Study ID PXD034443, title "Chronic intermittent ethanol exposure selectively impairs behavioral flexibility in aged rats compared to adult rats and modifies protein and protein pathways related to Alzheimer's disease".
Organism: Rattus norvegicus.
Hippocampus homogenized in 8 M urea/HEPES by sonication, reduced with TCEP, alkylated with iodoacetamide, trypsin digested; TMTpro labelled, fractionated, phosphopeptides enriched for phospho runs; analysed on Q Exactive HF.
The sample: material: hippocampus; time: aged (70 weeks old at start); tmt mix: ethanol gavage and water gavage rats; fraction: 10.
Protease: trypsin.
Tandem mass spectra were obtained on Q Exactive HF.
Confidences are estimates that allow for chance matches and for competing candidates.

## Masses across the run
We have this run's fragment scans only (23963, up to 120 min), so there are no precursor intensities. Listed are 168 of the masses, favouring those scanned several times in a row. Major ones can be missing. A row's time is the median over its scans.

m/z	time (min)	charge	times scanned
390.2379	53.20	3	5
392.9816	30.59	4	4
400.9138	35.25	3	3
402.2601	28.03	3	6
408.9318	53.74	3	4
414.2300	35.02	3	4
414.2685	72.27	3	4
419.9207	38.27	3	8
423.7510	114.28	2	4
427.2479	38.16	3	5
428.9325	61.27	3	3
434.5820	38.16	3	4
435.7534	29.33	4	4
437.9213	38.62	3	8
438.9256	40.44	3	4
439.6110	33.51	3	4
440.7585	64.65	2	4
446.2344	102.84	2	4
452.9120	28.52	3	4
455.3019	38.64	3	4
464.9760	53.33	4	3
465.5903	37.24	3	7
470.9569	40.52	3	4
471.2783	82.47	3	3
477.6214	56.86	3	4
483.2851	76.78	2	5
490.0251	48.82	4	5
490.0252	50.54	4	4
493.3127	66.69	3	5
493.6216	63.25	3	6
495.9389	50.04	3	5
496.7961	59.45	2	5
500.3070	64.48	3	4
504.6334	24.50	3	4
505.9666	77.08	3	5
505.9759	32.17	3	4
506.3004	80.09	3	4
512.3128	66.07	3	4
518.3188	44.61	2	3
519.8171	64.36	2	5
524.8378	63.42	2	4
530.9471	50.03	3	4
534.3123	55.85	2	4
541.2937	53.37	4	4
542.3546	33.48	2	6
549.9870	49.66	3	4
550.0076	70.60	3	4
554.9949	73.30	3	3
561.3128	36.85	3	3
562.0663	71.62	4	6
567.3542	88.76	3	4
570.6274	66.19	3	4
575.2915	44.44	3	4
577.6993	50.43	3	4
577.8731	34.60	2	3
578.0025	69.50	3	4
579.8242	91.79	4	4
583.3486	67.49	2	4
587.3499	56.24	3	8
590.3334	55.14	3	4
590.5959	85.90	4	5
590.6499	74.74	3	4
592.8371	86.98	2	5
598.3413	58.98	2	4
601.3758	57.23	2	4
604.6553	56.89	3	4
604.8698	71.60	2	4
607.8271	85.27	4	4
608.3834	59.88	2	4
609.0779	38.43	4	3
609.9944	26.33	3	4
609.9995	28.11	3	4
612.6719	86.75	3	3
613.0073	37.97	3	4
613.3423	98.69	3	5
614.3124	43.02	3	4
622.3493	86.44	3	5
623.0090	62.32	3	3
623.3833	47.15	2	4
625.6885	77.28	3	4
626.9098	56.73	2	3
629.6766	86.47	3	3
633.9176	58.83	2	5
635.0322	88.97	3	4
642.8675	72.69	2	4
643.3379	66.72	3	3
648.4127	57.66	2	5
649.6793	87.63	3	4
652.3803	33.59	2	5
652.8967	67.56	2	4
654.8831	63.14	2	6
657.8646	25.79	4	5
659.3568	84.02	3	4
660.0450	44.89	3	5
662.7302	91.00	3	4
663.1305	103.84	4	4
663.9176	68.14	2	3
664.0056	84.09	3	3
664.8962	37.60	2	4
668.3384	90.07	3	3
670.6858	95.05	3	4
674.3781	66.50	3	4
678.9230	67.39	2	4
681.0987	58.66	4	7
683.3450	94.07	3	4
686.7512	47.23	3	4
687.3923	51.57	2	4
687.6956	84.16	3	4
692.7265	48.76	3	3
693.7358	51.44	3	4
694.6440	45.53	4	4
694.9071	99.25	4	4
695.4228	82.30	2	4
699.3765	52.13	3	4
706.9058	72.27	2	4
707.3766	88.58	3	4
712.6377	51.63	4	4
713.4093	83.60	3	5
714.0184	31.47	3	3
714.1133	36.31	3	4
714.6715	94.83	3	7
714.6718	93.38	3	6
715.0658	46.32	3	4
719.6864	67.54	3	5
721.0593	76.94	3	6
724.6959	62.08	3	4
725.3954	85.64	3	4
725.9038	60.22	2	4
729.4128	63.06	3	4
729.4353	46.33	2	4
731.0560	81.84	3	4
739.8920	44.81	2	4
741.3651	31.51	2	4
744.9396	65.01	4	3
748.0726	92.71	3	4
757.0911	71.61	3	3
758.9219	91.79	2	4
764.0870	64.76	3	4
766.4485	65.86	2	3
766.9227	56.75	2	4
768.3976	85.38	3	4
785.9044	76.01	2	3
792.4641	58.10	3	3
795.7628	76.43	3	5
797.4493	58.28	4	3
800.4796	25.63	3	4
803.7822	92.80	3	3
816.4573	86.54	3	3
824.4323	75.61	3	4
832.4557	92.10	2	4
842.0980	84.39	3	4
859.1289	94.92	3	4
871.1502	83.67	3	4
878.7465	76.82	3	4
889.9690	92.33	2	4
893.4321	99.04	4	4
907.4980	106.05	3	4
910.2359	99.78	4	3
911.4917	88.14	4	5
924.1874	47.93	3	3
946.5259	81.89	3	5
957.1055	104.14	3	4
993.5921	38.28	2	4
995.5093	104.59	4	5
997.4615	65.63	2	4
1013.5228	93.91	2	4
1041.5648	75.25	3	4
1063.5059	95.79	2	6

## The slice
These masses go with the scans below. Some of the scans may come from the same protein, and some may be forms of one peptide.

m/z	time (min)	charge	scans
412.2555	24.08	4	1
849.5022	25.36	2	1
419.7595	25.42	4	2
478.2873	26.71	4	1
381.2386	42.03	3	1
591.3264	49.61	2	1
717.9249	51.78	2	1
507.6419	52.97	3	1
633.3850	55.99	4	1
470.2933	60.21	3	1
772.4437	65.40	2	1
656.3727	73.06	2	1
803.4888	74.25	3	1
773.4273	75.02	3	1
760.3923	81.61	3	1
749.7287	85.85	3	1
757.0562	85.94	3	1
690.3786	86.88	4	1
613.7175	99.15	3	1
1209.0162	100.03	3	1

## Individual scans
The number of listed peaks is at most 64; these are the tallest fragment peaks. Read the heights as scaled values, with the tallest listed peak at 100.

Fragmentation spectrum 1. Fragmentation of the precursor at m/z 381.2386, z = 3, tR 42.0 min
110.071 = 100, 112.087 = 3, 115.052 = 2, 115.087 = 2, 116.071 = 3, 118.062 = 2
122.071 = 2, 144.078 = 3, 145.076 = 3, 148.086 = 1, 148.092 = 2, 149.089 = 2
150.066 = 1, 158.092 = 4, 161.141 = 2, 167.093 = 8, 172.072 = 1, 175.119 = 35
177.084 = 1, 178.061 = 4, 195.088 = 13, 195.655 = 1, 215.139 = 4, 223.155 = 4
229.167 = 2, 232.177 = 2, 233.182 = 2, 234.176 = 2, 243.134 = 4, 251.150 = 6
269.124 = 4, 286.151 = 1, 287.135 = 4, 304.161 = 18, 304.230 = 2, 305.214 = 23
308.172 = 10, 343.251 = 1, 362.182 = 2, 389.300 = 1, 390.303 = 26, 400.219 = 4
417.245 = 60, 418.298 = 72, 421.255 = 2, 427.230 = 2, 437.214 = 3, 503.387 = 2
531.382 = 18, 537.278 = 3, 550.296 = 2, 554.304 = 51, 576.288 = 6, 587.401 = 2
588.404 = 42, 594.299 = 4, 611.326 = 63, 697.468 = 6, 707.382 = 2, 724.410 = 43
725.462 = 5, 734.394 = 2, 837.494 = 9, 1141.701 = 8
Fragment assignments: 175.119 (y1 +R) | 304.161 (y2 +E) | 417.245 (y3 +L) | 554.304 (y4 +H) | 611.326 (y5 +G) | 724.410 (y6 +I) | 418.298 (b1 +(+304.21)-L) | 531.382 (b2 +I) | 588.404 (b3 +G) | 725.462 (b4 +H) | 158.092 (y1-NH3) | 286.151 (y2-H2O) | 287.135 (y2-NH3) | 400.219 (y3-NH3) | 537.278 (y4-NH3) | 594.299 (y5-NH3) | 707.382 (y6-NH3) | 390.303 (a1) | 503.387 (a2) | 697.468 (a4) | 1141.701 (prec) | 167.093 (int(GH-CO)) | 195.088 (int(GH)) | 215.139 (int(LE-CO)) | 223.155 (int(HL-CO)) | 243.134 (int(LE)) | 251.150 (int(HL)) | 308.172 (int(IGH)) | 421.255 (int(IGHL)) | 437.214 (int(GHLE)) | 110.071 (Imm-H) | 112.087 (Imm-R-NH3) | 305.214 (cleaved tag)
Plausible peptides:
1. (+304.21)-LIGHLER	0.90
2. (+304.21)-LLGHLER	0.05
From: Nucleoporin 205 (Nup205, A0A8I5ZJ67) (or a close relative)

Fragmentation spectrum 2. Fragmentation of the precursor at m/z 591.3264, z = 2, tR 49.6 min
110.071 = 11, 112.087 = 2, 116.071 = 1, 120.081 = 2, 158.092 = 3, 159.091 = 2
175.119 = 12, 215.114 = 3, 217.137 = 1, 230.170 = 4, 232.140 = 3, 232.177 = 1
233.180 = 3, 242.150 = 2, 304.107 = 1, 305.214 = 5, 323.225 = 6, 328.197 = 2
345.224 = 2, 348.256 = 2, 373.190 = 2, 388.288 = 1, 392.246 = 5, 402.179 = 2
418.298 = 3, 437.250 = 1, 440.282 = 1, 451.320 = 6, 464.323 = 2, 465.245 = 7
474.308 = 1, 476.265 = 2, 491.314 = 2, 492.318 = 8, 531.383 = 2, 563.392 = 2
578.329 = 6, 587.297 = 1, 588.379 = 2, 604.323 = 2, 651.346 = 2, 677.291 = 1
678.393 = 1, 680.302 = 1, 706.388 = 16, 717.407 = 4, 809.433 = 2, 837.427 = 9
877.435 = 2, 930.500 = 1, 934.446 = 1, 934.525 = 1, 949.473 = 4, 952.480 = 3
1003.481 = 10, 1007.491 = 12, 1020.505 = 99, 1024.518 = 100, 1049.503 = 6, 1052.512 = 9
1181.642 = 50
Fragment assignments: 175.119 (y1 +R) | 232.140 (y2 +G) | 345.224 (y3 +I) | 476.265 (y4 +M) | 604.323 (y5 +Q) | 717.407 (y6 +L) | 465.245 (b1 +(+304.21)-C(+57.02)) | 578.329 (b2 +L) | 706.388 (b3 +Q) | 837.427 (b4 +M) | 158.092 (y1-NH3) | 215.114 (y2-NH3) | 328.197 (y3-NH3) | 587.297 (y5-NH3) | 437.250 (a1) | 678.393 (a3) | 809.433 (a4) | 1181.642 (prec) | 112.087 (Imm-R-NH3) | 305.214 (cleaved tag)
Plausible peptides:
1. (+304.21)-C(+57.02)LQMIGR	0.99
From: F-box protein 41 (Fbxo41, A0A0G2K9A9)

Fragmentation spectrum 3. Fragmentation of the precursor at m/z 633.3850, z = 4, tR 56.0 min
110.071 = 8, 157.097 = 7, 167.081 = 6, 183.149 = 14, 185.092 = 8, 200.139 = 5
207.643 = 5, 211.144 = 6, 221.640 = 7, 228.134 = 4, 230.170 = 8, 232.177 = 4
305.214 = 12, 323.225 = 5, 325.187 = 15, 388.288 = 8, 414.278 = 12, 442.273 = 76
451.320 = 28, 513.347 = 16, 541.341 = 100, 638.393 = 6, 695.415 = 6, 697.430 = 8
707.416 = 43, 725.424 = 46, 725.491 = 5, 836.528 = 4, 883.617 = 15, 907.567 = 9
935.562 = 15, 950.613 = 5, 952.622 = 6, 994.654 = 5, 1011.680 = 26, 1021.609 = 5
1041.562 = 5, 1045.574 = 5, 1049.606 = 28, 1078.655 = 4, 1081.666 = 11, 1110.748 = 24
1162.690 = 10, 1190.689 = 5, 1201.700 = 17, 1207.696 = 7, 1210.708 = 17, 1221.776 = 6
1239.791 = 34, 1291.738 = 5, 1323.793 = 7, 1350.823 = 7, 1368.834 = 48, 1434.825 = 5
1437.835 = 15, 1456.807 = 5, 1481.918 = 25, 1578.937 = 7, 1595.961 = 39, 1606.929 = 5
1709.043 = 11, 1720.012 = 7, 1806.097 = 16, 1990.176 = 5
Fragment assignments: 451.320 (y1 +K(+304.21)) | 883.617 (y2 +K(+304.21)) | 1011.680 (y3 +Q) | 1110.748 (y4 +V) | 1239.791 (y5 +E) | 1368.834 (y6 +E) | 1481.918 (y7 +L) | 1595.961 (y8 +N) | 1709.043 (y9 +L) | 1806.097 (y10 +P) | 1990.176 (y12 +PS) | 442.273 (b1 +(+304.21)-H) | 221.640 (b1++) | 541.341 (b2 +V) | 638.393 (b3 +P) | 725.424 (b4 +S) | 935.562 (b6 +PL) | 1049.606 (b7 +N) | 1162.690 (b8 +L) | 1291.738 (b9 +E) | 994.654 (y3-NH3) | 1221.776 (y5-H2O) | 1350.823 (y6-H2O) | 1578.937 (y8-NH3) | 707.416 (b4-H2O) | 414.278 (a1) | 513.347 (a2) | 697.430 (a4) | 907.567 (a6) | 1021.609 (a7) | 157.097 (int(PS-CO)) | 167.081 (int(PS-H2O)) | 183.149 (int(PL-CO)) | 185.092 (int(PS)) | 200.139 (int(LN-CO)) | 211.144 (int(PL)) | 228.134 (int(LN)) | 325.187 (int(PLN)) | 110.071 (Imm-H) | 305.214 (cleaved tag)
Plausible peptides:
1. (+304.21)-HVPSPLNLEEVQK(+304.21)K(+304.21)	0.99
From: SH3-containing GRB2-like protein 3-interacting protein 1 (Sgip1, P0DJJ3)

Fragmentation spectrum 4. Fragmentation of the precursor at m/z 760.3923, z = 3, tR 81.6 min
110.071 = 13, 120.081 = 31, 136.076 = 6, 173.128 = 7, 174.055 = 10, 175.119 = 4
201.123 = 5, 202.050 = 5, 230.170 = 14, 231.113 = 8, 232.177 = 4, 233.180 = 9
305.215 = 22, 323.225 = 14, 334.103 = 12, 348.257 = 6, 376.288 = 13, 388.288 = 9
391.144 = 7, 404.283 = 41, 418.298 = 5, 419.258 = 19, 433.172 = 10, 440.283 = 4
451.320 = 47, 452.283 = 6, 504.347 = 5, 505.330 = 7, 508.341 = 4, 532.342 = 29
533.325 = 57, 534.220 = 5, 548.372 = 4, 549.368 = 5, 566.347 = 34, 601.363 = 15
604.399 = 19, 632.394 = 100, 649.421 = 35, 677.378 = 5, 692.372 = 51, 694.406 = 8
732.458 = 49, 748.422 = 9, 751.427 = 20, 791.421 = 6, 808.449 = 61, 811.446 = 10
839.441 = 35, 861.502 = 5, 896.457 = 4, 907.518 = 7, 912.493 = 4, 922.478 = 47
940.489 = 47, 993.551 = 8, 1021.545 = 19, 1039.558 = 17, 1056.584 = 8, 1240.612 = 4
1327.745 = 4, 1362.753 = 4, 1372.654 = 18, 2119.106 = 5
Fragment assignments: 451.320 (y1 +K(+304.21)) | 566.347 (y2 +D) | 694.406 (y3 +Q) | 751.427 (y4 +G) | 808.449 (y5 +G) | 907.518 (y6 +V) | 1240.612 (y8 +W(+31.99)D) | 419.258 (b1 +(+304.21)-N) | 532.342 (b2 +I) | 692.372 (b3 +C(+57.02)) | 839.441 (b4 +F) | 940.489 (b5 +T) | 1039.558 (b6 +V) | 1372.654 (b8 +W(+31.99)D) | 677.378 (y3-NH3) | 791.421 (y5-NH3) | 922.478 (b5-H2O) | 1021.545 (b6-H2O) | 504.347 (a2) | 811.446 (a4) | 912.493 (a5) | 173.128 (int(TV-CO)) | 201.123 (int(TV)) | 334.103 (int(W(+31.99)D)) | 433.172 (int(VW(+31.99)D)) | 534.220 (int(TVW(+31.99)D)) | 120.081 (Imm-F) | 305.215 (cleaved tag)
Plausible peptides:
1. (+304.21)-NIC(+57.02)FTVW(+31.99)DVGGQDK(+304.21)	0.90
From: ADP-ribosylation factor 4 (Arf4, P61751) (or a close relative)

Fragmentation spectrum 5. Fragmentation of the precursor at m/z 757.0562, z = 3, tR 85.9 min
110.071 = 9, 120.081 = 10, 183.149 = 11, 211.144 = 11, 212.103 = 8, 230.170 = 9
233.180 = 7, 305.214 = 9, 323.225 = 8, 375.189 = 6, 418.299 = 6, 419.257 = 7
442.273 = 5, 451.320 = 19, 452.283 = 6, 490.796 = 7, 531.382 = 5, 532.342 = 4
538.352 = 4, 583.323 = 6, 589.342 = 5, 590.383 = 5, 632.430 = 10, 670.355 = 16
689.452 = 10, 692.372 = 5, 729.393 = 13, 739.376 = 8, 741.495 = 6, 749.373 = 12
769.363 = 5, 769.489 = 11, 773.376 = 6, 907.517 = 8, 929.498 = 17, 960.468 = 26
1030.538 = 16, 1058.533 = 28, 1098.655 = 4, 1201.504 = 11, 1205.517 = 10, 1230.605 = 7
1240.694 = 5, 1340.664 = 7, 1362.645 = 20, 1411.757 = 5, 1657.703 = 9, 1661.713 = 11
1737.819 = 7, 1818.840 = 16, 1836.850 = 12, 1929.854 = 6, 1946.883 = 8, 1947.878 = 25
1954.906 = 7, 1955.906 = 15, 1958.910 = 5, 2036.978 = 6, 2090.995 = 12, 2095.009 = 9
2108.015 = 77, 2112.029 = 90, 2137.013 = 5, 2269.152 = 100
Fragment assignments: 451.320 (y1 +K(+304.21)) | 907.517 (y6) | 1230.605 (y8 +WD(+21.98)) | 1737.819 (y12) | 419.257 (b1 +(+304.21)-N) | 532.342 (b2 +I) | 692.372 (b3 +C(+57.02)) | 1362.645 (b8) | 1818.840 (b13) | 2269.152 (prec) | 120.081 (Imm-F) | 305.214 (cleaved tag)
Plausible peptides:
1. (+304.21)-NIC(+57.02)FTVWDVGGQDK(+304.21) + a sodium ion in place of a proton (+21.982 Da) (site open)	0.40
From: ADP-ribosylation factor 4 (Arf4, P61751) (or a close relative), if the peptide is right

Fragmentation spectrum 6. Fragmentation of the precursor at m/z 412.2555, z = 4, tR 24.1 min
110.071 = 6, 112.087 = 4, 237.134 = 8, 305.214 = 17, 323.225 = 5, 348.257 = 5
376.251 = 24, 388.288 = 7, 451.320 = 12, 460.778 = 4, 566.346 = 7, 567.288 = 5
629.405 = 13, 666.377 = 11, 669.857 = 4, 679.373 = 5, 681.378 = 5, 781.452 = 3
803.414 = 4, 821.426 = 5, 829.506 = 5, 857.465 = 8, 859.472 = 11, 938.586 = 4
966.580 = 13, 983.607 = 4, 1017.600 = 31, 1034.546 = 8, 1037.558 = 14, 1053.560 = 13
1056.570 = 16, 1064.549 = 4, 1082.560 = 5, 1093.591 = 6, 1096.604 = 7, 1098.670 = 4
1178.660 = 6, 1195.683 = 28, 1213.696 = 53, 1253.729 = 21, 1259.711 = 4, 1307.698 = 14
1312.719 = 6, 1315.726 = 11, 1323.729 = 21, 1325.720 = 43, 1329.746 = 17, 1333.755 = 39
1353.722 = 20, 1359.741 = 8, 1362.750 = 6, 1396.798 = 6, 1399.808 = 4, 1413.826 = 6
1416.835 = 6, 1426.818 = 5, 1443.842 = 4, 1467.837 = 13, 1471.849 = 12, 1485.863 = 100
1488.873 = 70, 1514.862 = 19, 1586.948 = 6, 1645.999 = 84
Fragment assignments: 451.320 (y1 +K(+304.21)) | 566.346 (y2 +D) | 460.778 (y5++ +TRP) | 1017.600 (y6 +P) | 376.251 (b1 +(+304.21)-A) | 629.405 (b3 +PR) | 983.607 (b6 +PTR) | 1195.683 (b8 +PD) | 1253.729 (y8-NH3) | 966.580 (b6-NH3) | 1178.660 (b8-NH3) | 348.257 (a1) | 1645.999 (prec) | 112.087 (Imm-R-NH3) | 305.214 (cleaved tag)
Plausible peptides:
1. (+304.21)-APRPTRPDK(+304.21)	0.99
From: Large ribosomal subunit protein eL15 (Rpl15, P61314)

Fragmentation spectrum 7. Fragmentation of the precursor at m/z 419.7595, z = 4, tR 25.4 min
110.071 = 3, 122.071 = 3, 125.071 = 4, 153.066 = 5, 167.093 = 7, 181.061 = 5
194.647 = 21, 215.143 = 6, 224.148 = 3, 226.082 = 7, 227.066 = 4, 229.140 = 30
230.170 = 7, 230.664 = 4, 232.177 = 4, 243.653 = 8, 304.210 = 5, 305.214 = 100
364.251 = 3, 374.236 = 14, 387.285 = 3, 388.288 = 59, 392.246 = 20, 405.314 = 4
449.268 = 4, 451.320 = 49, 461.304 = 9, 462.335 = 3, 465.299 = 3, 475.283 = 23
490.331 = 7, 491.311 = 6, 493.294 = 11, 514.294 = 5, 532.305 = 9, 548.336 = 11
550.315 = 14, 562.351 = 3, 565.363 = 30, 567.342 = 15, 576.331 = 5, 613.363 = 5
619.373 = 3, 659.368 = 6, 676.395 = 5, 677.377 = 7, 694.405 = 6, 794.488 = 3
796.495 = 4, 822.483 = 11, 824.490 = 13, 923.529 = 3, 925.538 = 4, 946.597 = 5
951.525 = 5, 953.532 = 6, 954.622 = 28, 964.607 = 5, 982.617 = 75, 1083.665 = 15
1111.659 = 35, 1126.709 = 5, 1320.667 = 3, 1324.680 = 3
Fragment assignments: 451.320 (y1 +K(+304.21)) | 565.363 (y2 +N) | 694.405 (y3 +E) | 1126.709 (y4 +K(+304.21)) | 392.246 (b1 +(+304.21)-S) | 493.294 (b2 +T) | 550.315 (b3 +G) | 982.617 (b4 +K(+304.21)) | 1111.659 (b5 +E) | 548.336 (y2-NH3) | 676.395 (y3-H2O) | 677.377 (y3-NH3) | 475.283 (b2-H2O) | 532.305 (b3-H2O) | 964.607 (b4-H2O) | 364.251 (a1) | 465.299 (a2) | 954.622 (a4) | 1083.665 (a5) | 462.335 (int(GK(+304.21)-CO)) | 490.331 (int(GK(+304.21))) | 562.351 (int(K(+304.21)E)) | 619.373 (int(GK(+304.21)E)) | 305.214 (cleaved tag)
Plausible peptides:
1. (+304.21)-STGK(+304.21)ENK(+304.21)	0.99
From: Heat shock cognate 71 kDa protein (Hspa8, P63018) (or a close relative)

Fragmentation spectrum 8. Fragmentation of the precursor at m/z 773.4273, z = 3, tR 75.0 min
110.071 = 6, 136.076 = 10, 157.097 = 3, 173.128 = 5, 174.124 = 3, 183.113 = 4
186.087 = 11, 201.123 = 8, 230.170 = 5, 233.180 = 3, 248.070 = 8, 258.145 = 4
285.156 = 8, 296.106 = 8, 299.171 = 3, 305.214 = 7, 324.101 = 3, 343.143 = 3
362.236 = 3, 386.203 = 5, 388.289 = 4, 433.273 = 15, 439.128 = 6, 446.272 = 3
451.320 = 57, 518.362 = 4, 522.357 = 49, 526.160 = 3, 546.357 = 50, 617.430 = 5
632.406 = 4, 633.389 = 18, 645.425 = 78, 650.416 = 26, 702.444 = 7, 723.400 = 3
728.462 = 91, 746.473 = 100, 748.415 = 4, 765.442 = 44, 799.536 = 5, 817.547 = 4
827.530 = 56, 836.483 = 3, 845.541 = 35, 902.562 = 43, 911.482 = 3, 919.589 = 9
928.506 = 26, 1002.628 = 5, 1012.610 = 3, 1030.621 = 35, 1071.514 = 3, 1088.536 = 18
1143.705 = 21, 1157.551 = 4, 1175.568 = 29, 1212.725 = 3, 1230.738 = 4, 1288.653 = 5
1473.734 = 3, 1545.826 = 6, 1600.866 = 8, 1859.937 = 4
Fragment assignments: 451.320 (y1 +K(+304.21)) | 522.357 (y2 +A) | 650.416 (y3 +Q) | 765.442 (y4 +D) | 928.506 (y5 +Y) | 1088.536 (y6 +C(+57.02)) | 1175.568 (y7 +S) | 1288.653 (y8 +L) | 1473.734 (y10 +GQ) | 362.236 (b1 +(+304.21)-G) | 433.273 (b2 +A) | 546.357 (b3 +L) | 645.425 (b4 +V) | 746.473 (b5 +T) | 845.541 (b6 +V) | 902.562 (b7 +G) | 1030.621 (b8 +Q) | 1143.705 (b9 +L) | 1230.738 (b10 +S) | 632.406 (y3-H2O) | 633.389 (y3-NH3) | 748.415 (y4-NH3) | 911.482 (y5-NH3) | 1071.514 (y6-NH3) | 1157.551 (y7-H2O) | 728.462 (b5-H2O) | 827.530 (b6-H2O) | 1012.610 (b8-H2O) | 1212.725 (b10-H2O) | 518.362 (a3) | 617.430 (a4) | 817.547 (a6) | 1002.628 (a8) | 157.097 (int(VG)) | 173.128 (int(VT-CO)) | 183.113 (int(VT-H2O)) | 186.087 (int(GQ)) | 201.123 (int(VT)) | 248.070 (int(SC(+57.02))) | 258.145 (int(TVG)) | 285.156 (int(VGQ)) | 296.106 (int(C(+57.02)Y-CO)) | 299.171 (int(GQL)) | 324.101 (int(C(+57.02)Y)) | 386.203 (int(TVGQ)) | 439.128 (int(C(+57.02)YD)) | 526.160 (int(SC(+57.02)YD)) | 136.076 (Imm-Y) | 305.214 (cleaved tag)
Plausible peptides:
1. (+304.21)-GALVTVGQLSC(+57.02)YDQAK(+304.21)	0.99
From: Mitochondrial dicarboxylate carrier (Slc25a10, O89035)

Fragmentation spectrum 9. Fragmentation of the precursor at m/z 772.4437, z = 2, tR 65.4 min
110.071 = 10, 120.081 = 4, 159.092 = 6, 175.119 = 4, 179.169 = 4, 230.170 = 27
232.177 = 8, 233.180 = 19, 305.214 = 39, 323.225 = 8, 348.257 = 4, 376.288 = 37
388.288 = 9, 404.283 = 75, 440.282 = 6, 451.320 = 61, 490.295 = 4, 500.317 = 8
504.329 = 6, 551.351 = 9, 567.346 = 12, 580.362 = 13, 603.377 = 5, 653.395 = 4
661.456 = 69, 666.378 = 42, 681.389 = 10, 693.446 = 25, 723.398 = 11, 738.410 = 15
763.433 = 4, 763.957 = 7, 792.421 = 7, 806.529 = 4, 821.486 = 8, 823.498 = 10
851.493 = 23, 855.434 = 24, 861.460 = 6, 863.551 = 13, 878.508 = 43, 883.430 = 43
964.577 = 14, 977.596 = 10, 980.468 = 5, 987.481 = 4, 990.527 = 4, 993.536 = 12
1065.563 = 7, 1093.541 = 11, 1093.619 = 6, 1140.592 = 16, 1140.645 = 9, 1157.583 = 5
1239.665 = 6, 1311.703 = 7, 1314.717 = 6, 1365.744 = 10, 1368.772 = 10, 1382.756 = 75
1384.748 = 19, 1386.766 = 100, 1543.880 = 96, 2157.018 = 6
Fragment assignments: 451.320 (y1 +K(+304.21)) | 661.456 (y3 +PL) | 821.486 (y4 +C(+57.02)) | 878.508 (y5 +G) | 993.536 (y6 +D) | 404.283 (b1 +(+304.21)-V) | 551.351 (b2 +F) | 666.378 (b3 +D) | 723.398 (b4 +G) | 883.430 (b5 +C(+57.02)) | 376.288 (a1) | 855.434 (a5) | 763.433 (prec-H2O++) | 1543.880 (prec) | 120.081 (Imm-F) | 305.214 (cleaved tag)
Plausible peptides:
1. (+304.21)-VFDGC(+57.02)PLK(+304.21)	0.99
From: Mitogen-activated protein kinase kinase kinase kinase (Map4k5, A0A8I6AJ75)

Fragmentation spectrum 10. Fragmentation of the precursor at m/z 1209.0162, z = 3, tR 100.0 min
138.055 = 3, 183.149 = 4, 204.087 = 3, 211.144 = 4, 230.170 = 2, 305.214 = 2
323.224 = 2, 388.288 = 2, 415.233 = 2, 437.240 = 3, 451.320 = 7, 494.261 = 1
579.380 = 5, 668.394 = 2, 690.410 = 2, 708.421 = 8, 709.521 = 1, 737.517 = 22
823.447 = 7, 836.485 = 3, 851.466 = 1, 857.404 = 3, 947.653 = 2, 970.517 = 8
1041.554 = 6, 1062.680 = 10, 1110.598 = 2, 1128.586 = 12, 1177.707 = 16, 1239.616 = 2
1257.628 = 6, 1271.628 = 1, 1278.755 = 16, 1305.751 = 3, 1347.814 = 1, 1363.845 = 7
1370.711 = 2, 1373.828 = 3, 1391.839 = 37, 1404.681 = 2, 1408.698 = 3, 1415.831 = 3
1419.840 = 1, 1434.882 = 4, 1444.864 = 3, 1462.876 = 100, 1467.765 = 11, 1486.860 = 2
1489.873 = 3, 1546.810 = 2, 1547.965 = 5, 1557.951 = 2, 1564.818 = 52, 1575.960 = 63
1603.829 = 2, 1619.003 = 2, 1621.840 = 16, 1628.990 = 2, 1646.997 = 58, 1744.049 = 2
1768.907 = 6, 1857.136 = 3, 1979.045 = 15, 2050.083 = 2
Fragment assignments: 451.320 (y1 +K(+304.21)) | 579.380 (y2 +Q) | 708.421 (y3 +E) | 823.447 (y4 +D) | 970.517 (y5 +F) | 1041.554 (y6 +A) | 1128.586 (y7 +S) | 1257.628 (y8 +E) | 1370.711 (y9 +L) | 1467.765 (y10 +P) | 1564.818 (y11 +P) | 1621.840 (y12 +G) | 1768.907 (y13 +F) | 1979.045 (y15 +PL) | 2050.083 (y16 +A) | 737.517 (b1 +(+304.21)-K(+304.21)) | 947.653 (b3 +PL) | 1062.680 (b4 +D) | 1177.707 (b5 +D) | 1278.755 (b6 +T) | 1391.839 (b7 +L) | 1462.876 (b8 +A) | 1575.960 (b9 +L) | 1646.997 (b10 +A) | 1744.049 (b11 +P) | 1857.136 (b12 +L) | 690.410 (y3-H2O) | 1239.616 (y8-H2O) | 1546.810 (y11-H2O) | 1603.829 (y12-H2O) | 1373.828 (b7-H2O) | 1444.864 (b8-H2O) | 1557.951 (b9-H2O) | 1628.990 (b10-H2O) | 709.521 (a1) | 1363.845 (a7) | 1434.882 (a8) | 1547.965 (a9) | 1619.003 (a10) | 183.149 (int(PL-CO)) | 211.144 (int(PL)) | 415.233 (int(PLFG)) | 437.240 (int(PPLE)) | 305.214 (cleaved tag)
Plausible peptides:
1. (+304.21)-K(+304.21)PLDDTLALAPLFGPPLESAFDEQK(+304.21)	0.99
From: SH3-containing GRB2-like protein 3-interacting protein 1 (Sgip1, P0DJJ3)

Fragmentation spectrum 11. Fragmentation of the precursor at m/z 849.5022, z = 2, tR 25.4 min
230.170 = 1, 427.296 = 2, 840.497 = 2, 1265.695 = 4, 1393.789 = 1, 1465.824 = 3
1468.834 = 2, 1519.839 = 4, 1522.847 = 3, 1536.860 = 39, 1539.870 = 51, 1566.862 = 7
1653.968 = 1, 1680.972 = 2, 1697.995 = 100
Fragment assignments: 840.497 (prec-H2O++) | 1697.995 (prec)
Plausible peptides:
1. (+304.21)-STGK(+304.21)ENK(+304.21) plus a sodium ion in place of a proton (+21.982 Da), site not determined	0.40
From: Heat shock cognate 71 kDa protein (Hspa8, P63018) (or a close relative), if the peptide is right

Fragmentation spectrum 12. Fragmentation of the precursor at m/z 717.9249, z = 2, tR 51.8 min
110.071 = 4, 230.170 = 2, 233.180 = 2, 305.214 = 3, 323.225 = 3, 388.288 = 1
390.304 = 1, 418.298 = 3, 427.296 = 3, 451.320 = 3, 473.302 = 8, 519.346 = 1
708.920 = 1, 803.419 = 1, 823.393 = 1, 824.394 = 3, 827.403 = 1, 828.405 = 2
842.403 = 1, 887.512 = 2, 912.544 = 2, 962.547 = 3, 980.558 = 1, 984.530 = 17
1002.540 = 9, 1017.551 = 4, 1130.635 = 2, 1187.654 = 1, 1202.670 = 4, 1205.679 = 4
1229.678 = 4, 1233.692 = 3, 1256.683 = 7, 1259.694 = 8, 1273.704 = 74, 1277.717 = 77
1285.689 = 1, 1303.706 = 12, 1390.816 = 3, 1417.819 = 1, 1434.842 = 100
Fragment assignments: 451.320 (y1 +K(+304.21)) | 803.419 (y4 +TND(+21.98)) | 1017.551 (y6 +TI) | 418.298 (b1 +(+304.21)-I) | 519.346 (b2 +T) | 984.530 (b6) | 390.304 (a1) | 708.920 (prec-H2O++) | 1434.842 (prec) | 305.214 (cleaved tag)
Plausible peptides:
1. (+304.21)-ITITNDK(+304.21), carrying a sodium ion in place of a proton (+21.982 Da) at an undetermined site	0.40
From: Heat shock cognate 71 kDa protein (Hspa8, P63018) (or a close relative), if the peptide is right

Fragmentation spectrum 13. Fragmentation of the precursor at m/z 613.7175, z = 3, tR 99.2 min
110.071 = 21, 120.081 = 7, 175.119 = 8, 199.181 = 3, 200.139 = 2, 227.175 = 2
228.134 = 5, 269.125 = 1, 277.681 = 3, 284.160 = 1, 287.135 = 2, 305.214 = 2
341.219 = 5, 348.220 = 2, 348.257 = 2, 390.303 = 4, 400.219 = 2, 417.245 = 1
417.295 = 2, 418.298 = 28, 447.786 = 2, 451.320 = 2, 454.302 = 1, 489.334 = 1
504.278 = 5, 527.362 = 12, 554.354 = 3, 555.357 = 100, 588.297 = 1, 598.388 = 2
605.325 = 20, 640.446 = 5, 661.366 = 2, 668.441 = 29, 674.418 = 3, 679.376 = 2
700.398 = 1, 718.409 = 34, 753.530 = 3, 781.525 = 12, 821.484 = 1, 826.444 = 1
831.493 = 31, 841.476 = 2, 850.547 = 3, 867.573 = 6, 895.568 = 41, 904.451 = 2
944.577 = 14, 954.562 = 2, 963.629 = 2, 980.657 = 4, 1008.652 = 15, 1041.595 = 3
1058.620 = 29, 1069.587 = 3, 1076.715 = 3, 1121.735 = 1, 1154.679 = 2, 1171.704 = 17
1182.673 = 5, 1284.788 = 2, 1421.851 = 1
Fragment assignments: 175.119 (y1 +R) | 417.245 (y3 +LE) | 504.278 (y4 +S) | 605.325 (y5 +T) | 718.409 (y6 +I) | 831.493 (y7 +L) | 944.577 (y8 +L) | 1058.620 (y9 +N) | 1171.704 (y10 +L) | 1284.788 (y11 +I) | 1421.851 (y12 +H) | 418.298 (b1 +(+304.21)-I) | 555.357 (b2 +H) | 668.441 (b3 +I) | 781.525 (b4 +L) | 895.568 (b5 +N) | 1008.652 (b6 +L) | 1121.735 (b7 +L) | 287.135 (y2-NH3) | 400.219 (y3-NH3) | 588.297 (y5-NH3) | 700.398 (y6-H2O) | 1041.595 (y9-NH3) | 1154.679 (y10-NH3) | 390.303 (a1) | 527.362 (a2) | 640.446 (a3) | 753.530 (a4) | 867.573 (a5) | 980.657 (a6) | 199.181 (int(IL-CO)) | 200.139 (int(LN-CO)) | 227.175 (int(IL)) | 228.134 (int(LN)) | 341.219 (int(ILN)) | 454.302 (int(ILNL)) | 110.071 (Imm-H) | 305.214 (cleaved tag)
Plausible peptides:
1. (+304.21)-IHILNLLITSLER	0.99
From: Nucleoporin 205 (Nup205, A0A8I5ZJ67)

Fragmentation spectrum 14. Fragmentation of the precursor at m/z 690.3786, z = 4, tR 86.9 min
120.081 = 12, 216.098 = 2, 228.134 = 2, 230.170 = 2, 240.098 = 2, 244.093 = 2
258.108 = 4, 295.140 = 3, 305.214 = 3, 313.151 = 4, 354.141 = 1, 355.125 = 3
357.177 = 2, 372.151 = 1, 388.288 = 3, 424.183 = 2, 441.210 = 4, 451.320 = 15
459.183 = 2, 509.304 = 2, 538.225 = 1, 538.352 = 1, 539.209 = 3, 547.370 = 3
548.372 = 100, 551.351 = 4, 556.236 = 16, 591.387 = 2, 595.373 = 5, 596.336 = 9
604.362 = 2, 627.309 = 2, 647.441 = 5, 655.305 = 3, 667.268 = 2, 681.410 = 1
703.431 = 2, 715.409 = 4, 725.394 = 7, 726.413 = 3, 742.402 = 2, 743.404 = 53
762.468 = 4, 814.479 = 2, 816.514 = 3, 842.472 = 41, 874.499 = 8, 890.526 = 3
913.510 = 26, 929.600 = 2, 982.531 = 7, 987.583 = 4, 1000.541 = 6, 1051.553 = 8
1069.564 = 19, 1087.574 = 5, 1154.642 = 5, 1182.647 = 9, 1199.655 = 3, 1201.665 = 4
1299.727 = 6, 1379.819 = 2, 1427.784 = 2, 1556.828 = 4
Fragment assignments: 451.320 (y1 +K(+304.21)) | 548.372 (y2 +P) | 647.441 (y3 +V) | 762.468 (y4 +D) | 890.526 (y5 +Q) | 509.304 (b2 +(+304.21)-GF) | 596.336 (b3 +S) | 743.404 (b4 +F) | 842.472 (b5 +V) | 913.510 (b6 +A) | 1000.541 (b7 +S) | 1087.574 (b8 +S) | 1299.727 (b10 +LV) | 1427.784 (b11 +Q) | 1556.828 (b12 +E) | 725.394 (b4-H2O) | 982.531 (b7-H2O) | 1069.564 (b8-H2O) | 1182.647 (b9-H2O) | 715.409 (a4) | 814.479 (a5) | 216.098 (int(SQ)) | 228.134 (int(VQ)) | 240.098 (int(QE-H2O)) | 244.093 (int(QD)) | 258.108 (int(QE)) | 295.140 (int(PSQ-H2O)) | 313.151 (int(PSQ)) | 357.177 (int(VQE)) | 372.151 (int(QQD)) | 441.210 (int(PSQQ)) | 459.183 (int(SQQD)) | 556.236 (int(PSQQD)) | 655.305 (int(PSQQDV)) | 120.081 (Imm-F) | 305.214 (cleaved tag)
Plausible peptides:
1. (+304.21)-GFSFVASSLVQEPSQQDVPK(+304.21)	0.99
From: Ribosomal protein S6 kinase (Rps6ka2, A0A8I6AWJ2)

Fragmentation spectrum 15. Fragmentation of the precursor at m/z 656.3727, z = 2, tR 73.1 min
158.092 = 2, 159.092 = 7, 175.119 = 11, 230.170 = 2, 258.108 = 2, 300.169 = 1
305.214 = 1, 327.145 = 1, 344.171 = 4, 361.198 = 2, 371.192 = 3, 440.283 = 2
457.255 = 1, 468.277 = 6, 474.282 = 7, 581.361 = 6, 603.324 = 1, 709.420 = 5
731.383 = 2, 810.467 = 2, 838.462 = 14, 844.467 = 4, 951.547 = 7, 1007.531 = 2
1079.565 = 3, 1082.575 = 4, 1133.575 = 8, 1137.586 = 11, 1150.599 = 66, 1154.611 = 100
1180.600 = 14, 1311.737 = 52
Fragment assignments: 175.119 (y1 +R) | 361.198 (y2 +W) | 474.282 (y3 +L) | 603.324 (y4 +E) | 731.383 (y5 +Q) | 844.467 (y6 +I) | 468.277 (b1 +(+304.21)-Y) | 581.361 (b2 +I) | 709.420 (b3 +Q) | 838.462 (b4 +E) | 951.547 (b5 +L) | 158.092 (y1-NH3) | 344.171 (y2-NH3) | 457.255 (y3-NH3) | 440.283 (a1) | 810.467 (a4) | 1311.737 (prec) | 371.192 (int(IQE)) | 159.092 (Imm-W) | 305.214 (cleaved tag)
Plausible peptides:
1. (+304.21)-YIQELWR	0.99
From: Large ribosomal subunit protein eL15 (Rpl15, P61314)

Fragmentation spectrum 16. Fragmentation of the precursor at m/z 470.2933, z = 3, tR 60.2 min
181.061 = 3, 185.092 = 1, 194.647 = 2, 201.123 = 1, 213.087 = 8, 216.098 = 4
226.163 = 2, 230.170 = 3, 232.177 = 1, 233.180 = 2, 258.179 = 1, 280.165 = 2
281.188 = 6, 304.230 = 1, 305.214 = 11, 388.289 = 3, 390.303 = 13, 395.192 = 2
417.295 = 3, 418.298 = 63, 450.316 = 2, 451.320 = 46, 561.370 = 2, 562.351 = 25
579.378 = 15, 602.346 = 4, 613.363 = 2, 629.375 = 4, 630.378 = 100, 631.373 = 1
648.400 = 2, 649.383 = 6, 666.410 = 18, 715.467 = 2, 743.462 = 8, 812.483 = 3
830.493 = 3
Fragment assignments: 451.320 (y1 +K(+304.21)) | 226.163 (y1++) | 579.378 (y2 +Q) | 666.410 (y3 +S) | 418.298 (b1 +(+304.21)-I) | 630.378 (b3 +PD) | 743.462 (b4 +I) | 830.493 (b5 +S) | 561.370 (y2-H2O) | 562.351 (y2-NH3) | 648.400 (y3-H2O) | 649.383 (y3-NH3) | 812.483 (b5-H2O) | 390.303 (a1) | 715.467 (a4) | 185.092 (int(PD-CO)) | 201.123 (int(IS)) | 213.087 (int(PD)) | 216.098 (int(SQ)) | 305.214 (cleaved tag)
Plausible peptides:
1. (+304.21)-IPDISQK(+304.21)	0.99
From: SH3-containing GRB2-like protein 3-interacting protein 1 (Sgip1, P0DJJ3)

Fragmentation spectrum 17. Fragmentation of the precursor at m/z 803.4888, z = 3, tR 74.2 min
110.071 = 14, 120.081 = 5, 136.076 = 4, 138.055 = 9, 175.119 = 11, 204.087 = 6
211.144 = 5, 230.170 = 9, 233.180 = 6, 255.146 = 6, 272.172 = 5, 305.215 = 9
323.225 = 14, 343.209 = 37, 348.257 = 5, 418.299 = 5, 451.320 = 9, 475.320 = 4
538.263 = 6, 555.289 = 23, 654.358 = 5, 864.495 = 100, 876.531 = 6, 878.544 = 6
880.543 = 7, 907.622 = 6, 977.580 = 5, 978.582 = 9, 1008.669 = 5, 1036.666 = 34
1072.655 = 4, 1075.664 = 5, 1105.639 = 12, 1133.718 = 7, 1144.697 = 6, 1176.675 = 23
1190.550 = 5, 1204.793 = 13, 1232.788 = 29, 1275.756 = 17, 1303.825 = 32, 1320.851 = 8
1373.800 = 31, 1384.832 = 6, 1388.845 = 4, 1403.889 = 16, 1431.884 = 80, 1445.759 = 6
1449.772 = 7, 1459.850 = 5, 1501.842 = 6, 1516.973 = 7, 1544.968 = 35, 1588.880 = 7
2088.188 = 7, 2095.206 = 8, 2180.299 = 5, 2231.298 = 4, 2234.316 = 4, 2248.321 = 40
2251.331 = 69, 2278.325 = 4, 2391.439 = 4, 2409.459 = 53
Fragment assignments: 175.119 (y1 +R) | 272.172 (y2 +P) | 343.209 (y3 +A) | 555.289 (y5 +PD) | 654.358 (y6 +V) | 864.495 (y8 +PL) | 977.580 (y9 +I) | 1105.639 (y10 +Q) | 1176.675 (y11 +A) | 1501.842 (y14 +EPV) | 475.320 (b2 +(+304.21)-GL) | 907.622 (b3 +K(+304.21)) | 1036.666 (b4 +E) | 1133.718 (b5 +P) | 1232.788 (b6 +V) | 1303.825 (b7 +A) | 1431.884 (b8 +Q) | 1544.968 (b9 +I) | 255.146 (y2-NH3) | 538.263 (y5-NH3) | 1008.669 (a4) | 1204.793 (a6) | 1403.889 (a8) | 1516.973 (a9) | 211.144 (int(IP)) | 305.215 (cleaved tag)
Plausible peptides:
1. (+304.21)-GLK(+304.21)EPVAQIPLVPDAPR	0.99
From: Microtubule-associated serine/threonine-protein kinase 1 (Mast1, Q810W7)

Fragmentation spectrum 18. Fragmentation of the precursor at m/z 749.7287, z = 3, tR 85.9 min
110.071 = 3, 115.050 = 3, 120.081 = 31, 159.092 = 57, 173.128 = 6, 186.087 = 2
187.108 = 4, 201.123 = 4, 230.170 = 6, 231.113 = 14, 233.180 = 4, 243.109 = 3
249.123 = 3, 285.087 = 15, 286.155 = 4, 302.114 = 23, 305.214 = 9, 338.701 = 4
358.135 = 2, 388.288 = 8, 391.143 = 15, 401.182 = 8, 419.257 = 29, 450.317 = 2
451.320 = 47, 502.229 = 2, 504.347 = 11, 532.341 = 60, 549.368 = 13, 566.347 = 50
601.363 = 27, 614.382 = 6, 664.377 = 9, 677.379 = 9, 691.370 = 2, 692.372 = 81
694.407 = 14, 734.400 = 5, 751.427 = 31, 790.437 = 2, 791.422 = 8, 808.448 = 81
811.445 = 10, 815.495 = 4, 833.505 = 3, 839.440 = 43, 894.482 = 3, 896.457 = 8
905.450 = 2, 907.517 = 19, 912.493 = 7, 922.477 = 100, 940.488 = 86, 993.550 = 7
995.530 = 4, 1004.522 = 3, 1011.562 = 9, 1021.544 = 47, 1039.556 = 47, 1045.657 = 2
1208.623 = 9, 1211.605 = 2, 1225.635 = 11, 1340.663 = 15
Compared with scan 4, this peptide measures about 31.99 Da lighter. Shared peaks include that scan's b5, b6, y1, y2, y3, y4, y5 and y6. Moved by the same mass: scan 4's b8 to 1340.663, y8 to 1208.623.
Fragment assignments: 451.320 (y1 +K(+304.21)) | 566.347 (y2 +D) | 694.407 (y3 +Q) | 751.427 (y4 +G) | 808.448 (y5 +G) | 907.517 (y6 +V) | 1208.623 (y8 +WD) | 419.257 (b1 +(+304.21)-N) | 532.341 (b2 +I) | 692.372 (b3 +C(+57.02)) | 839.440 (b4 +F) | 940.488 (b5 +T) | 1039.556 (b6 +V) | 1225.635 (b7 +W) | 1340.663 (b8 +D) | 677.379 (y3-NH3) | 338.701 (y3-H2O++) | 734.400 (y4-NH3) | 790.437 (y5-H2O) | 791.422 (y5-NH3) | 922.477 (b5-H2O) | 1021.544 (b6-H2O) | 504.347 (a2) | 664.377 (a3) | 811.445 (a4) | 912.493 (a5) | 1011.562 (a6) | 115.050 (int(GG)) | 173.128 (int(TV-CO)) | 186.087 (int(GQ)) | 201.123 (int(TV)) | 231.113 (int(FT-H2O)) | 243.109 (int(GGQ)) | 249.123 (int(FT)) | 286.155 (int(VW)) | 302.114 (int(WD)) | 358.135 (int(GGQD)) | 401.182 (int(VWD)) | 502.229 (int(TVWD)) | 120.081 (Imm-F) | 159.092 (Imm-W) | 305.214 (cleaved tag)
Plausible peptides:
1. (+304.21)-NIC(+57.02)FTVWDVGGQDK(+304.21)	0.99
From: ADP-ribosylation factor 4 (Arf4, P61751) (or a close relative)

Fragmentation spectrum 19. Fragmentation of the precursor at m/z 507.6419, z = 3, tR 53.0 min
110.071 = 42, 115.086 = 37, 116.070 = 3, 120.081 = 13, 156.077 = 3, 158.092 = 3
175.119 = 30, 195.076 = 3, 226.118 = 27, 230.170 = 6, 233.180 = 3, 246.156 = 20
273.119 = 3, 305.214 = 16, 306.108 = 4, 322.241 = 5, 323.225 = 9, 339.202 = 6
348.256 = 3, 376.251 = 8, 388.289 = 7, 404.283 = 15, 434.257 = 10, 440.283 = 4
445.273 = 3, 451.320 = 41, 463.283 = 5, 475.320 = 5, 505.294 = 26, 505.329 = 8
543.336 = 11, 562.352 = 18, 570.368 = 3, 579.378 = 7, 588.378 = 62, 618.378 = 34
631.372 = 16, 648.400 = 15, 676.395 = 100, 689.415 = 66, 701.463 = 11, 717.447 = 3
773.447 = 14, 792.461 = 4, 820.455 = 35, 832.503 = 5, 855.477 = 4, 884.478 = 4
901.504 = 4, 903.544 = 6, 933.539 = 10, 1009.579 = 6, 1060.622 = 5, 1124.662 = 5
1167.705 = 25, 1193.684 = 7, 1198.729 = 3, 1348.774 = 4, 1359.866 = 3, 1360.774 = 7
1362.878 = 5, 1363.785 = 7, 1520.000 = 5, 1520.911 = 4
Fragment assignments: 451.320 (y1 +K(+304.21)) | 588.378 (y2 +H) | 701.463 (y3 +L) | 832.503 (y4 +M) | 903.544 (y5 +A) | 434.257 (b1 +(+304.21)-E) | 505.294 (b2 +A) | 618.378 (b3 +I) | 689.415 (b4 +A) | 820.455 (b5 +M) | 933.539 (b6 +L) | 570.368 (y2-H2O) | 792.461 (a5) | 1520.911 (prec) | 110.071 (Imm-H) | 305.214 (cleaved tag)
Plausible peptides:
1. (+304.21)-EAIAMLHK(+304.21)	0.99
From: Cohesin subunit SA (Stag2, A0A0G2K4D9)

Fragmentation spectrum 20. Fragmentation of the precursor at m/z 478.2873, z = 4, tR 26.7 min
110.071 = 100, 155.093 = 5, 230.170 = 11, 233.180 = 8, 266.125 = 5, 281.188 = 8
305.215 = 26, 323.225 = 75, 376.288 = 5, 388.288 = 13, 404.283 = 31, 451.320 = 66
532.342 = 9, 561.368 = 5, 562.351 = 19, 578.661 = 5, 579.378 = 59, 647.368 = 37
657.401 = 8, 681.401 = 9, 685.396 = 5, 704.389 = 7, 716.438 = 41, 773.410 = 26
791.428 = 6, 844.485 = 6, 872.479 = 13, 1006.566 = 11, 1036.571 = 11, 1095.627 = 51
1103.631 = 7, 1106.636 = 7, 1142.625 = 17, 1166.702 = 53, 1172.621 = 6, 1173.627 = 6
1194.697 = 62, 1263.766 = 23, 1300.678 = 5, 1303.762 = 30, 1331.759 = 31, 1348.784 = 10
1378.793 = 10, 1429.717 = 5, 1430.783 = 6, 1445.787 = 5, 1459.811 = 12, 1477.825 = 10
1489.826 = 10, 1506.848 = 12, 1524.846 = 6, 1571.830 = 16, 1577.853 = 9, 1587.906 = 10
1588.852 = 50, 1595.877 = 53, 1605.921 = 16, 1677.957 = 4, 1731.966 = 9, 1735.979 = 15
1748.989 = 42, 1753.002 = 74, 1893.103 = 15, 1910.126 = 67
Fragment assignments: none
Plausible peptides: unknown

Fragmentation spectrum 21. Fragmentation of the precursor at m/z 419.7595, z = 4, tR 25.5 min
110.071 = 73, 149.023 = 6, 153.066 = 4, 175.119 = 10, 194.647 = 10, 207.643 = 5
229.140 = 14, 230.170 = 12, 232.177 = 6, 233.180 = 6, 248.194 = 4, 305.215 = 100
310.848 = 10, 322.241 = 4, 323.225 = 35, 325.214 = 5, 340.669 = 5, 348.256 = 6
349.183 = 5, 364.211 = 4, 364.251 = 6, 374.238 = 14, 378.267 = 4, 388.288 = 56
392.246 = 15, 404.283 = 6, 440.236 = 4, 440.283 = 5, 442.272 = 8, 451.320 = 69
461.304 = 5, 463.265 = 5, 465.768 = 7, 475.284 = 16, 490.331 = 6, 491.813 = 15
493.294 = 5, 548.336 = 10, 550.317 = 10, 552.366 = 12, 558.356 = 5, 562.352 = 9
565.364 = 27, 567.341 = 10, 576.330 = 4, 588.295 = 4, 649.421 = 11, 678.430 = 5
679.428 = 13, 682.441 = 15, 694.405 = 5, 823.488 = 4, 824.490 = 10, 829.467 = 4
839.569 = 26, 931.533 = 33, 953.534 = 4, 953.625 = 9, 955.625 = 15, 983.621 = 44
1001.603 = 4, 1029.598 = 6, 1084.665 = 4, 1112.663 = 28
Same precursor as scan 7 and at about the same time. The peaks in common include that scan's b1, b2, b3, y1, y2 and y3.
Fragment assignments: 451.320 (y1 +K(+304.21)) | 565.364 (y2 +N) | 694.405 (y3 +E) | 392.246 (b1 +(+304.21)-S) | 493.294 (b2 +T) | 550.317 (b3 +G) | 491.813 (b4++ +K(+304.21)) | 548.336 (y2-NH3) | 475.284 (b2-H2O) | 364.251 (a1) | 305.215 (cleaved tag)
Plausible peptides:
1. (+304.21)-STGK(+304.21)ENK(+304.21)	0.99
From: Heat shock cognate 71 kDa protein (Hspa8, P63018) (or a close relative)

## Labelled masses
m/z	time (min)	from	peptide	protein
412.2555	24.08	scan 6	(+304.21)-APRPTRPDK(+304.21)	Rpl15
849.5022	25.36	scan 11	(+304.21)-STGK(+304.21)ENK(+304.21) plus a sodium ion in place of a proton (+21.982 Da), site not determined (only a guess)	Hspa8 (or a close relative), if the peptide is right
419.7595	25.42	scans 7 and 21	(+304.21)-STGK(+304.21)ENK(+304.21)	Hspa8 (or a close relative)
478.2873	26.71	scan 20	unassigned	-
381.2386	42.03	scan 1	(+304.21)-LIGHLER	Nup205 (or a close relative)
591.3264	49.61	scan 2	(+304.21)-C(+57.02)LQMIGR	Fbxo41
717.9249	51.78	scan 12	(+304.21)-ITITNDK(+304.21) and a sodium ion in place of a proton (+21.982 Da), position not fixed by the fragments (only a guess)	Hspa8 (or a close relative), if the peptide is right
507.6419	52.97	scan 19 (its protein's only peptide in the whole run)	(+304.21)-EAIAMLHK(+304.21)	Stag2 (rests on one peptide)
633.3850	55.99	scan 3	(+304.21)-HVPSPLNLEEVQK(+304.21)K(+304.21)	Sgip1
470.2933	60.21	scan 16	(+304.21)-IPDISQK(+304.21)	Sgip1
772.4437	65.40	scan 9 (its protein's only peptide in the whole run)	(+304.21)-VFDGC(+57.02)PLK(+304.21)	Map4k5 (rests on one peptide)
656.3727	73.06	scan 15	(+304.21)-YIQELWR	Rpl15
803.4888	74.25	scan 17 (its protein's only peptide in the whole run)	(+304.21)-GLK(+304.21)EPVAQIPLVPDAPR	Mast1 (rests on one peptide)
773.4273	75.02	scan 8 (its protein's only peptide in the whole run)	(+304.21)-GALVTVGQLSC(+57.02)YDQAK(+304.21)	Slc25a10 (rests on one peptide)
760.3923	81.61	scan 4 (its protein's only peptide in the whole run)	(+304.21)-NIC(+57.02)FTVW(+31.99)DVGGQDK(+304.21)	Arf4 (or a close relative) (rests on one peptide)
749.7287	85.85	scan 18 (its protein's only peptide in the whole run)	(+304.21)-NIC(+57.02)FTVWDVGGQDK(+304.21)	Arf4 (or a close relative) (rests on one peptide)
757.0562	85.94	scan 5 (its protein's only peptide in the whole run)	(+304.21)-NIC(+57.02)FTVWDVGGQDK(+304.21) + a sodium ion in place of a proton (+21.982 Da) (site open) (only a guess)	Arf4 (or a close relative), if the peptide is right (rests on one peptide)
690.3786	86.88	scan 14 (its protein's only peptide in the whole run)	(+304.21)-GFSFVASSLVQEPSQQDVPK(+304.21)	Rps6ka2 (rests on one peptide)
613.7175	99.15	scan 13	(+304.21)-IHILNLLITSLER	Nup205
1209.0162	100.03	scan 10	(+304.21)-K(+304.21)PLDDTLALAPLFGPPLESAFDEQK(+304.21)	Sgip1

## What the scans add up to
- Scans 1 and 13: 2 peptides of Nucleoporin 205 (Nup205, A0A8I5ZJ67). These scans cover residues 290-296 and 1026-1038 of its 2049 residues. 1 of the peptides could also come from a close relative.
- Scans 3, 10 and 16: 3 peptides of SH3-containing GRB2-like protein 3-interacting protein 1 (Sgip1, P0DJJ3). These scans cover residues 189-213, 368-381 and 755-761 of its 827 residues.
- Scans 6 and 15: 2 peptides of Large ribosomal subunit protein eL15 (Rpl15, P61314). These scans cover residues 6-12 and 39-47 of its 204 residues.